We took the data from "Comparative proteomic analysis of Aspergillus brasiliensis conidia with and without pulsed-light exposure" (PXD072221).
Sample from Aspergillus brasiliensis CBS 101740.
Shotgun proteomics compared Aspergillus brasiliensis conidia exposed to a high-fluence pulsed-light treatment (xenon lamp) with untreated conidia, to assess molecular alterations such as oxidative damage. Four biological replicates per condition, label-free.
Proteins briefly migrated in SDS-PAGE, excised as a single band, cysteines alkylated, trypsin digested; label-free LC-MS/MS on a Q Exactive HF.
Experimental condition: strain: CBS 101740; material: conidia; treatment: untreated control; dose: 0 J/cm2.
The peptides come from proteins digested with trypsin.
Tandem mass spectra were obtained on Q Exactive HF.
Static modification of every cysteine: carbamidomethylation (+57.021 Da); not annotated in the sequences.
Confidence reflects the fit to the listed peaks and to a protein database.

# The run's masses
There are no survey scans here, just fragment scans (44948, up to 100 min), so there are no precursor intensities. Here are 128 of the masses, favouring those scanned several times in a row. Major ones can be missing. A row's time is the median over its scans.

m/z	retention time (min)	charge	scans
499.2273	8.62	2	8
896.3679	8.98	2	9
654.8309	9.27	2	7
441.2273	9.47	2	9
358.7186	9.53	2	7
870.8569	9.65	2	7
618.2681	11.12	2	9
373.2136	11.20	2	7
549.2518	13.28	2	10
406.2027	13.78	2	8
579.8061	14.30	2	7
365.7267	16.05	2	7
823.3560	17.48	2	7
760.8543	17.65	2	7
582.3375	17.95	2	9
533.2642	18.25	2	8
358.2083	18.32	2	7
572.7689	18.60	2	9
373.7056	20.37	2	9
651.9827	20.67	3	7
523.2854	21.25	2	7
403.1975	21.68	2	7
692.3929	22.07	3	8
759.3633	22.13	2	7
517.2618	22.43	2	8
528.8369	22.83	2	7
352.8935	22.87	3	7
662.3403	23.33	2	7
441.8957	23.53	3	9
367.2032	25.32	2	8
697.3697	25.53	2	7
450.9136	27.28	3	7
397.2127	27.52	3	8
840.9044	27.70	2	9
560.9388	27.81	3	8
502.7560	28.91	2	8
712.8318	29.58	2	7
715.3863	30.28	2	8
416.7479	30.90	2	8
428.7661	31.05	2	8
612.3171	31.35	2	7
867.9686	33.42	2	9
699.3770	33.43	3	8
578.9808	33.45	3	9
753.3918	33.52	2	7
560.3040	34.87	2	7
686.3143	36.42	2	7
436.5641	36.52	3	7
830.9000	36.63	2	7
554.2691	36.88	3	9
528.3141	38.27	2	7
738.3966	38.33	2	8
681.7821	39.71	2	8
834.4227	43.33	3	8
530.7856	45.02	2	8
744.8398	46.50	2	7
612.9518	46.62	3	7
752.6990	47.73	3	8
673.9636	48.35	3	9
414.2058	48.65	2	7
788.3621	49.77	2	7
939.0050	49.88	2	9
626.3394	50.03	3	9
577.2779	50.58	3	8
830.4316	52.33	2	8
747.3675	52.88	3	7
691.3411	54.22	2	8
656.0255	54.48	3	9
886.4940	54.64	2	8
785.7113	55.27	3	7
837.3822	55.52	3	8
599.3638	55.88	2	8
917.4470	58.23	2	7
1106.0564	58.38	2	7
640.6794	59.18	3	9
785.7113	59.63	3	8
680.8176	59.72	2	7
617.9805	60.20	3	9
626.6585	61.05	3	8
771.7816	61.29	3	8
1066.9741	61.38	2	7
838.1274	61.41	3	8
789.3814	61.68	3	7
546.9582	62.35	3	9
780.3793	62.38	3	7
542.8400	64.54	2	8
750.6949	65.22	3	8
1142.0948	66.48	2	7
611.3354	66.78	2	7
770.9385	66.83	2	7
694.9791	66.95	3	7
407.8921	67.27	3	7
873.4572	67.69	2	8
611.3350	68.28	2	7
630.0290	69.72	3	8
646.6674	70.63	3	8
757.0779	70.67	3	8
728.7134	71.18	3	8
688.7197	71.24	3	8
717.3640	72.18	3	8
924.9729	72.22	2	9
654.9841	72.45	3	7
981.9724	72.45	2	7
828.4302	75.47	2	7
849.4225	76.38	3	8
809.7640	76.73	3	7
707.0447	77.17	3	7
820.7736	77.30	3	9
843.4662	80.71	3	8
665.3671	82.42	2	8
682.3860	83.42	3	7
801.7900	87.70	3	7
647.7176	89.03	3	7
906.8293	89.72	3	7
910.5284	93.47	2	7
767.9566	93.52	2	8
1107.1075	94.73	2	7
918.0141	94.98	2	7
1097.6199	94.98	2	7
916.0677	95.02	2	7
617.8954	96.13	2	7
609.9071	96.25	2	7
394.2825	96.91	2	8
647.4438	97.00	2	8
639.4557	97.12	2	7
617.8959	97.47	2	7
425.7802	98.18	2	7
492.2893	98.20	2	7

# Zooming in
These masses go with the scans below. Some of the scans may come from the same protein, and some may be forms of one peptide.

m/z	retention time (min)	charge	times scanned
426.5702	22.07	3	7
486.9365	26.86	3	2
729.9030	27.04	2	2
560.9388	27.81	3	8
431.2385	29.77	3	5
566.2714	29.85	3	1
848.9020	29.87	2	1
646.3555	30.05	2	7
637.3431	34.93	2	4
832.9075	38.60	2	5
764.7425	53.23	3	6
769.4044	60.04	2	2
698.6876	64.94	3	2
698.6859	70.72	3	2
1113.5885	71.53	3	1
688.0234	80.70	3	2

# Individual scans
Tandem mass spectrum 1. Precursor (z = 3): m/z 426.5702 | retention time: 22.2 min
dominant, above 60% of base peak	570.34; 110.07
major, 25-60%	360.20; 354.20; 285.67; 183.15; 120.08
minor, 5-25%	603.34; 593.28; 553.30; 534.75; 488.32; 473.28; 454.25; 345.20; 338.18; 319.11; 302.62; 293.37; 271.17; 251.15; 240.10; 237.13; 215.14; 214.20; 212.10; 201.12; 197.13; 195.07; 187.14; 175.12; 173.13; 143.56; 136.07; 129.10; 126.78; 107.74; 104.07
Possible identities:
- QEITVHPIGGAR: 0.99
Protein: Cholesterol oxidase (ASPBRDRAFT_204420, A0A1L9URA2)
Fragment assignments:
immonium H	110.07
internal-TV-CO	173.13
y1+	175.12
internal-IT-CO	187.14
internal-IT-H2O	197.13
internal-TV	201.12
internal-IT	215.14
internal-VH	237.13
b2-H2O+	240.10
y6++	285.67
internal-TVH	338.18
y7++	354.20
y4+	360.20
y9++	454.25
y5+	473.28
b5-H2O+	553.30
y6+	570.34

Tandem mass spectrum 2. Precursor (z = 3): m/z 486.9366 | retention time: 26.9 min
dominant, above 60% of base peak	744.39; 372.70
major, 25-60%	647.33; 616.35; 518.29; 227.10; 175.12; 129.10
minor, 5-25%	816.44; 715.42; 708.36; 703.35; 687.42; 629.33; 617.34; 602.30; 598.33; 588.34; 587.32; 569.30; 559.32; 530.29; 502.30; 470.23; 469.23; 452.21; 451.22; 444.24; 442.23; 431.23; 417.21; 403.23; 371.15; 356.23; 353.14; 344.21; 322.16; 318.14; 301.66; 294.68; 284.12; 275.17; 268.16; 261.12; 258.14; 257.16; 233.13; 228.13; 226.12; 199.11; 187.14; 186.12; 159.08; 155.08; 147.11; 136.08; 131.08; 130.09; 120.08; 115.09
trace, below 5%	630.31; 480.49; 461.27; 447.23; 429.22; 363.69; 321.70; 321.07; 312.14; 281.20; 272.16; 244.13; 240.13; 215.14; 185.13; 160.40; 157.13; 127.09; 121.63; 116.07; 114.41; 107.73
Possible identities:
- GKLGPYVPEGSVQK: 0.99
Protein: Cholesterol oxidase (ASPBRDRAFT_204420, A0A1L9URA2)
Fragment assignments:
internal-GP-CO	127.09
y1-H2O+	129.10
y1-NH3+	130.09
immonium Y	136.08
y1+	147.11
internal-GP	155.08
b2+	186.12
internal-PE-CO	199.11
internal-PE	227.10
internal-VQ	228.13
internal-PY-CO	233.13
y2-H2O+	257.16
y2-NH3+	258.14
internal-PY	261.12
internal-LGP	268.16
y2+	275.17
b3-H2O+	281.20
internal-PEG	284.12
internal-GPY	318.14
b4+	356.23
y7-H2O++	363.69
internal-PEGS	371.15
y7++	372.70
internal-LGPY	431.23
y4-NH3+	444.24
internal-PEGSV	470.23
y5+	518.29
b6-H2O+	598.33
b6+	616.35
y6-H2O+	629.33
y6-NH3+	630.31
y6+	647.33
a7+	687.42
b7+	715.42
y7+	744.39

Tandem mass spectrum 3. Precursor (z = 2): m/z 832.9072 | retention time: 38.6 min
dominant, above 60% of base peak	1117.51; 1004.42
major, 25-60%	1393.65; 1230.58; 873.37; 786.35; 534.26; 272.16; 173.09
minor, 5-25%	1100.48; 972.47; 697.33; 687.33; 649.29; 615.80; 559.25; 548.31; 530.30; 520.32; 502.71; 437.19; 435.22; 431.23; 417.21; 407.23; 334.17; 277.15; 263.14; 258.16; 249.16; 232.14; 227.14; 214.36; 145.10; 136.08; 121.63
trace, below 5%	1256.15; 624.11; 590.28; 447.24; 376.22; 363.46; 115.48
Possible identities:
- TAVYLIMSHDSSQGR: 0.99
Protein: Cholesterol oxidase (ASPBRDRAFT_204420, A0A1L9URA2)
Fragment assignments:
immonium Y	136.08
a2+	145.10
b2+	173.09
y2+	232.14
internal-VY	263.14
b3+	272.16
internal-VYL	376.22
a4+	407.23
b4-H2O+	417.21
b4+	435.22
y8++	437.19
y9++	502.71
b5-H2O+	530.30
y5+	534.26
b5+	548.31
y10++	559.25
y11++	615.80
y6+	649.29
y12++	697.33
y7+	786.35
y8+	873.37
y9+	1004.42
y10-NH3+	1100.48
y10+	1117.51
y11+	1230.58
y12+	1393.65

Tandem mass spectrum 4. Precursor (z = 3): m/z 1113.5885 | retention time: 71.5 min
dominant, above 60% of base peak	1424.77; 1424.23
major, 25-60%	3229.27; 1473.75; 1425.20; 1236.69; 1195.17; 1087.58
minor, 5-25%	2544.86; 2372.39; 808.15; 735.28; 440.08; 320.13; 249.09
Possible identities:
- M[Oxidation]TAAVGGNFIANPVWSTLGRQEITVHPIGGAR with an M+2 precursor: 0.50
- M[Oxidation]TAAVGGN[Deamidated]FIANPVWSTLGRQEITVHPIGGAR with an M+1 precursor: 0.10
Protein: Cholesterol oxidase (ASPBRDRAFT_204420, A0A1L9URA2), if the peptide is right
Fragment assignments (top candidate):
b2+	249.09
b3+	320.13
y20++	1087.58
y23++	1236.69
y27++	1424.23

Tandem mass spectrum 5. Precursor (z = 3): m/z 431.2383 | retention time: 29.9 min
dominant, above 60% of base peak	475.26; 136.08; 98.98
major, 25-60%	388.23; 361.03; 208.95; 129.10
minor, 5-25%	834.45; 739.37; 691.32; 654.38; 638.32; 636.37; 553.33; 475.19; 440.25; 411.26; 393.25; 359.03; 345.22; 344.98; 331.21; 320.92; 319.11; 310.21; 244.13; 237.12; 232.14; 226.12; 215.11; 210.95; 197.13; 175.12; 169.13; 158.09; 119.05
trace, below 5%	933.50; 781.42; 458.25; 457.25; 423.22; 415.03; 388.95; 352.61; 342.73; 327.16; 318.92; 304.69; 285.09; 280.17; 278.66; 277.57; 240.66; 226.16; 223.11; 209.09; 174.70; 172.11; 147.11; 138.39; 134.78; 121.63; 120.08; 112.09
Possible identities:
- DKPVLTYSGVGR: 0.98
Protein: Cholesterol oxidase (ASPBRDRAFT_204420, A0A1L9URA2)
Fragment assignments:
immonium R-NH3	112.09
immonium Y	136.08
y1-NH3+	158.09
internal-PV-CO	169.13
y1+	175.12
internal-PV	197.13
y2-NH3+	215.11
b2-H2O+	226.12
internal-KP	226.16
y2+	232.14
b2+	244.13
internal-PVL	310.21
y3+	331.21
y4+	388.23
internal-PVLT	411.26
b4-NH3+	423.22
b4+	440.25
y5-H2O+	457.25
y5+	475.26
b5+	553.33
b6-H2O+	636.37
y6+	638.32
b6+	654.38
y7+	739.37
y8-H2O+	834.45

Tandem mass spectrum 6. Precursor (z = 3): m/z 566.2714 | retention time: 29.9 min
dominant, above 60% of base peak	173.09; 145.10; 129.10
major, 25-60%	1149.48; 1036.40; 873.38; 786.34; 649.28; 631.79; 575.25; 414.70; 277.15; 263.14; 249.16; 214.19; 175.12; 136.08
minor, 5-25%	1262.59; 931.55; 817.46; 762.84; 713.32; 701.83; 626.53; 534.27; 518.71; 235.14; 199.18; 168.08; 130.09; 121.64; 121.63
Compared with scan 3, this peptide measures about 31.99 Da heavier. The peaks in common include that scan's b2+, y5+, y6+, y7+ and y8+. Moved by the same mass, divided by the ion's charge: that scan's y9+ to 1036.40, y9++ to 518.71, y10+ to 1149.48, y10++ to 575.25, y11+ to 1262.59.
Possible identities:
- TAVYLIM[Dioxidation]SHDSSQGR: 0.90
Protein: Cholesterol oxidase (ASPBRDRAFT_204420, A0A1L9URA2)
Fragment assignments:
immonium Y	136.08
a2+	145.10
b2+	173.09
y1+	175.12
internal-VY-CO	235.14
internal-YL-CO	249.16
internal-VY	263.14
internal-YL	277.15
y9++	518.71
y5+	534.27
y10++	575.25
y11++	631.79
y6+	649.28
y12++	713.32
y13++	762.84
y7+	786.34
y8+	873.38
y9+	1036.40
y10+	1149.48
y11+	1262.59

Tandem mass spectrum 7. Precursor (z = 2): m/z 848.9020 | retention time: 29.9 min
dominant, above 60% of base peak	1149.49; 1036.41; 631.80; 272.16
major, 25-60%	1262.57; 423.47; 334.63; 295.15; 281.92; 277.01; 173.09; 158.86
Possible identities:
- TAVYLIM[Oxidation]SH[Oxidation]DSSQGR: 0.35
Protein: Cholesterol oxidase (ASPBRDRAFT_204420, A0A1L9URA2), if the peptide is right
Fragment assignments:
b2+	173.09
b3+	272.16
y11++	631.80
y9+	1036.41
y10+	1149.49
y11+	1262.57

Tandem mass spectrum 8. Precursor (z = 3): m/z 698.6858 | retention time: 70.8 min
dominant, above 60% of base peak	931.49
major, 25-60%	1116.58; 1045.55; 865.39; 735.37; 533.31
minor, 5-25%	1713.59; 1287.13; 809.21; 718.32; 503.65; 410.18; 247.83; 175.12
Possible identities:
- M[Oxidation]TAAVGGNFIANPVW[Oxidation]STLGR: 0.40
Protein: Cholesterol oxidase (ASPBRDRAFT_204420, A0A1L9URA2), if the peptide is right
Fragment assignments:
y1+	175.12
y5+	533.31
b8+	718.32
y6+	735.37
b9+	865.39
y8+	931.49
y9+	1045.55
y10+	1116.58

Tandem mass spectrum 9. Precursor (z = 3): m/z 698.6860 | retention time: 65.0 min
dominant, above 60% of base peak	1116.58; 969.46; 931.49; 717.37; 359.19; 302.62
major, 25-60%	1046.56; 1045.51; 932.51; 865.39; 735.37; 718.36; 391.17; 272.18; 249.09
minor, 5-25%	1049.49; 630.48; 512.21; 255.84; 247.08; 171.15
Possible identities:
- M[Oxidation]TAAVGGNFIANPVW[Oxidation]STLGR: 0.35
Protein: Cholesterol oxidase (ASPBRDRAFT_204420, A0A1L9URA2), if the peptide is right
Fragment assignments:
b2+	249.09
y6-H2O++	359.19
b4+	391.17
y6-H2O+	717.37
y6-NH3+	718.36
y6+	735.37
b9+	865.39
y8+	931.49
b11+	1049.49
y10+	1116.58

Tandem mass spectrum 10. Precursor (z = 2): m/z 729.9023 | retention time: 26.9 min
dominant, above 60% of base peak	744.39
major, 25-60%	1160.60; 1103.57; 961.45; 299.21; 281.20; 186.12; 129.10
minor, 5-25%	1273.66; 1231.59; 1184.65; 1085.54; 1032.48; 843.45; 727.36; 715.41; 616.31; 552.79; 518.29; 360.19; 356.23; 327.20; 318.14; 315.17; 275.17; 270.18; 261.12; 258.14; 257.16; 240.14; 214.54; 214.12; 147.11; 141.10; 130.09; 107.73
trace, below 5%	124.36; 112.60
Same neutral mass as scan 2, in a different charge state and at about the same time. Shared peaks include that scan's b2+, b4+, b7+, y1+, y2+, y5+ and y7+.
Possible identities:
- GKLGPYVPEGSVQK: 0.99
Protein: Cholesterol oxidase (ASPBRDRAFT_204420, A0A1L9URA2)
Fragment assignments:
y1-H2O+	129.10
y1-NH3+	130.09
y1+	147.11
b2+	186.12
y2-H2O+	257.16
y2-NH3+	258.14
internal-PY	261.12
y2+	275.17
b3-H2O+	281.20
b3+	299.21
internal-SVQ	315.17
b4+	356.23
internal-PYV	360.19
y5+	518.29
b7+	715.41
y7-NH3+	727.36
y7+	744.39
y8+	843.45
b11+	1085.54
y10+	1103.57
y11+	1160.60
b12+	1184.65
y12+	1273.66

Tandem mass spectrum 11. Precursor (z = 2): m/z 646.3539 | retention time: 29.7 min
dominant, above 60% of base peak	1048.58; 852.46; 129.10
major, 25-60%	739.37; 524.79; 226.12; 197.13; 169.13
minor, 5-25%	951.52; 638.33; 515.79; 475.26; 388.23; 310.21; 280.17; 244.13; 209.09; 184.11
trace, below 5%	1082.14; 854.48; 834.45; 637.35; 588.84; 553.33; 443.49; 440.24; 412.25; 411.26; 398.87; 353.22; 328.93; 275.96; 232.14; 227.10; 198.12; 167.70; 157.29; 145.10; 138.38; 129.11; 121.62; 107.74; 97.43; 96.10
Same neutral mass as scan 5, in a different charge state and at about the same time. The peaks in common include that scan's b2+, b5+, y2+, y4+, y5+, y6+ and y7+.
Possible identities:
- DKPVLTYSGVGR: 0.99
Protein: Cholesterol oxidase (ASPBRDRAFT_204420, A0A1L9URA2)
Fragment assignments:
immonium R	129.11
internal-PV-CO	169.13
internal-PV	197.13
b2-H2O+	226.12
b2-NH3+	227.10
y2+	232.14
b2+	244.13
internal-PVL	310.21
y4+	388.23
internal-PVLT	411.26
y5+	475.26
y10-H2O++	515.79
y10++	524.79
b5+	553.33
y11++	588.84
prec-H2O++	637.35
y6+	638.33
y7+	739.37
y8-H2O+	834.45
y8+	852.46
y9+	951.52
y10+	1048.58

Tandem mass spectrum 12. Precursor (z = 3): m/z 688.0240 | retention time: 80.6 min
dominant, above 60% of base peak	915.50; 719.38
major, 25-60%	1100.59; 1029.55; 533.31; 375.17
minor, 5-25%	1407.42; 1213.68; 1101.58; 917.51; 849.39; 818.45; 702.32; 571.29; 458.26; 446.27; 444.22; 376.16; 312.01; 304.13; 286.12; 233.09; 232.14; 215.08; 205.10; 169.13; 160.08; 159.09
Possible identities:
- MTAAVGGNFIANPVWSTLGR: 0.99
Protein: Cholesterol oxidase (ASPBRDRAFT_204420, A0A1L9URA2)
Fragment assignments:
immonium W	159.09
a2+	205.10
b2-H2O+	215.08
y2+	232.14
b2+	233.09
b3-H2O+	286.12
b3+	304.13
b4+	375.17
internal-GGNF	376.16
y4+	446.27
y8++	458.26
y5+	533.31
internal-PVWST	571.29
b8+	702.32
y6+	719.38
y7+	818.45
b9+	849.39
y8+	915.50
y9+	1029.55
y10+	1100.59
y11+	1213.68

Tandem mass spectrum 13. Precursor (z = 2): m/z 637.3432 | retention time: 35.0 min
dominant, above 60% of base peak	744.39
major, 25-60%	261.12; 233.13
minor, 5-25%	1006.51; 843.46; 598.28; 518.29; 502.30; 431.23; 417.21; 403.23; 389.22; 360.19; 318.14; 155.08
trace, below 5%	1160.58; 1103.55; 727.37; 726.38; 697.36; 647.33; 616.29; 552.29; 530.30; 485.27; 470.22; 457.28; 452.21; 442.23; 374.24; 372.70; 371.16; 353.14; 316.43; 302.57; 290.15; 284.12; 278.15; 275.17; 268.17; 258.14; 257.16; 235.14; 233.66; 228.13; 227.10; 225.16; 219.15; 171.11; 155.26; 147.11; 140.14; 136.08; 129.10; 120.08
Compared with scan 2, the neutral mass is about 185.12 Da lighter. Shared peaks include that scan's y1+, y2+, y5+, y6+, y7+ and y7++. Shifted by that mass: scan 2's b4+ to 171.11 (b2+ here), b6+ to 431.23 (b4+ here), b7+ to 530.30 (b5+ here).
Possible identities:
- LGPYVPEGSVQK: 0.99
Protein: Cholesterol oxidase (ASPBRDRAFT_204420, A0A1L9URA2)
Fragment assignments:
y1-H2O+	129.10
immonium Y	136.08
y1+	147.11
internal-GP	155.08
b2+	171.11
internal-PE	227.10
internal-VQ	228.13
internal-PY-CO	233.13
y2-H2O+	257.16
y2-NH3+	258.14
internal-PY	261.12
b3+	268.17
y2+	275.17
internal-PEG	284.12
internal-GPY	318.14
internal-PYV	360.19
internal-PEGS	371.16
y7++	372.70
y3+	374.24
a4+	403.23
internal-GPYV	417.21
b4+	431.23
internal-PEGSV	470.22
a5+	502.30
y5+	518.29
b5+	530.30
y10++	552.29
internal-PEGSVQ	598.28
y6+	647.33
y7-H2O+	726.38
y7-NH3+	727.37
y7+	744.39
y8+	843.46
y9+	1006.51
y10+	1103.55
y11+	1160.58

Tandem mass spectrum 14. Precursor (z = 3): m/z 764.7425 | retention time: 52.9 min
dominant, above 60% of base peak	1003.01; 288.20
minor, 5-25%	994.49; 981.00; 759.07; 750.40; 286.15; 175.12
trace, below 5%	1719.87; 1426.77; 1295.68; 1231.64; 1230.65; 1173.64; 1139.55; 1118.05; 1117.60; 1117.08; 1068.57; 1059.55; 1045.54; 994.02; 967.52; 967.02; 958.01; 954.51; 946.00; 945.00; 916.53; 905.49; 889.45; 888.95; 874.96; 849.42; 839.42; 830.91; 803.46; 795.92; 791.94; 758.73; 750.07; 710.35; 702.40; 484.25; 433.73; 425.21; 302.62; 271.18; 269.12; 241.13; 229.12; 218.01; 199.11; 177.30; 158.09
Possible identities:
- REPTPERPVGPCITSVLDLR: 0.99
Protein: Cholesterol oxidase (ASPBRDRAFT_204420, A0A1L9URA2)
Fragment assignments:
y1-NH3+	158.09
y1+	175.12
internal-PT	199.11
b2-NH3+	269.12
y2-NH3+	271.18
b2+	286.15
y2+	288.20
b7-NH3++	425.21
b7++	433.73
b4+	484.25
y6+	702.40
b6+	710.35
prec-H2O+++	758.73
prec-NH3+++	759.07
y14++	791.94
y7+	803.46
b15-NH3++	830.91
b15++	839.42
b7-NH3+	849.42
b16++	888.95
b16++ iso1	889.45
b18-H2O++	994.02
b18-NH3++	994.49
b18++	1003.01
b9-NH3+	1045.54
b19++	1059.55
y19++	1068.57
y10+	1173.64
y11+	1230.65
y13+	1426.77

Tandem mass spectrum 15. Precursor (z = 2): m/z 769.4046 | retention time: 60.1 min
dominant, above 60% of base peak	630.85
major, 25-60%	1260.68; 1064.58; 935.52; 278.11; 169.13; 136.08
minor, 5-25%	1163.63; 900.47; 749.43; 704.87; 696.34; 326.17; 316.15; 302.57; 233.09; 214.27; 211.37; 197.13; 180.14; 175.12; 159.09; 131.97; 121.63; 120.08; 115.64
Possible identities:
- YNPVESVEKFVAR: 0.99
Protein: Cholesterol oxidase (ASPBRDRAFT_204420, A0A1L9URA2)
Fragment assignments:
immonium F	120.08
immonium Y	136.08
internal-PV-CO	169.13
y1+	175.12
internal-PV	197.13
b2+	278.11
internal-VES	316.15
internal-PVE	326.17
y11++	630.85
y6+	749.43
y8+	935.52
y9+	1064.58
y10+	1163.63
y11+	1260.68

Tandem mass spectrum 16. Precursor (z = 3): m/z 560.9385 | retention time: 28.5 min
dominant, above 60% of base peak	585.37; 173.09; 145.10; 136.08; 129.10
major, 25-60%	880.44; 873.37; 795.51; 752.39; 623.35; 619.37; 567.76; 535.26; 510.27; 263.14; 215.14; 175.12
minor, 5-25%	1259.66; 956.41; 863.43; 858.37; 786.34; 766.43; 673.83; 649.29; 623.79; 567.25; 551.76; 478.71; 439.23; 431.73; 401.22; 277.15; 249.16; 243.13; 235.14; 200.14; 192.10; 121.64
Relative to scan 3, this peptide measures about 15.99 Da heavier. Shared peaks include that scan's b2+, y6+, y7+ and y8+. Shifted by that mass, divided by the ion's charge: scan 3's y10++ to 567.25, y11++ to 623.79.
Possible identities:
- TAVYLIM[Oxidation]SHDSSQGR: 0.99
Protein: Cholesterol oxidase (ASPBRDRAFT_204420, A0A1L9URA2)
Fragment assignments:
immonium Y	136.08
a2+	145.10
b2+	173.09
y1+	175.12
y10++	567.25
y10++ iso1	567.76
y11++	623.79
y6+	649.29
y7+	786.34
y8+	873.37
y9-CH4SO+	956.41
Probable second peptide in the scan: LEQEIATYR, 2+, precursor 561.79. Ions: b2+ 243.13, y3+ 439.23, y4+ 510.27, y5+ 623.35, y6+ 752.39, y7+ 880.44

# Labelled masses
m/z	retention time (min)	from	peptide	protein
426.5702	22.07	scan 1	QEITVHPIGGAR	Cholesterol oxidase (A0A1L9URA2)
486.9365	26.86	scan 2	GKLGPYVPEGSVQK	Cholesterol oxidase (A0A1L9URA2)
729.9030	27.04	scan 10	GKLGPYVPEGSVQK	Cholesterol oxidase (A0A1L9URA2)
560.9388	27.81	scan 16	TAVYLIM[Oxidation]SHDSSQGR	Cholesterol oxidase (A0A1L9URA2)
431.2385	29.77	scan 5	DKPVLTYSGVGR	Cholesterol oxidase (A0A1L9URA2)
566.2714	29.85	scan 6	TAVYLIM[Dioxidation]SHDSSQGR	Cholesterol oxidase (A0A1L9URA2)
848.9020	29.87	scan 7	TAVYLIM[Oxidation]SH[Oxidation]DSSQGR (only a guess)	Cholesterol oxidase (A0A1L9URA2), if the peptide is right
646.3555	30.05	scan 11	DKPVLTYSGVGR	Cholesterol oxidase (A0A1L9URA2)
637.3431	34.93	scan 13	LGPYVPEGSVQK	Cholesterol oxidase (A0A1L9URA2)
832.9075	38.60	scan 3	TAVYLIMSHDSSQGR	Cholesterol oxidase (A0A1L9URA2)
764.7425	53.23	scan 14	REPTPERPVGPCITSVLDLR	Cholesterol oxidase (A0A1L9URA2)
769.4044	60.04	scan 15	YNPVESVEKFVAR	Cholesterol oxidase (A0A1L9URA2)
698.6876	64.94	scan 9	M[Oxidation]TAAVGGNFIANPVW[Oxidation]STLGR (only a guess)	Cholesterol oxidase (A0A1L9URA2), if the peptide is right
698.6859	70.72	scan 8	M[Oxidation]TAAVGGNFIANPVW[Oxidation]STLGR (only a guess)	Cholesterol oxidase (A0A1L9URA2), if the peptide is right
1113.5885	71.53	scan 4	M[Oxidation]TAAVGGNFIANPVWSTLGRQEITVHPIGGAR with an M+2 precursor (only a guess)	Cholesterol oxidase (A0A1L9URA2), if the peptide is right
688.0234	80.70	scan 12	MTAAVGGNFIANPVWSTLGR	Cholesterol oxidase (A0A1L9URA2)

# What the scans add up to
- Scans 1, 2, 3, 5, 6, 10, 11, 12, 13, 14, 15 and 16: 8 peptides of Cholesterol oxidase (ASPBRDRAFT_204420, A0A1L9URA2). These scans cover residues 445-464, 503-515, 518-546, 552-563 and 577-608 of its 1305 residues. Scans 4, 7, 8 and 9 may belong here too.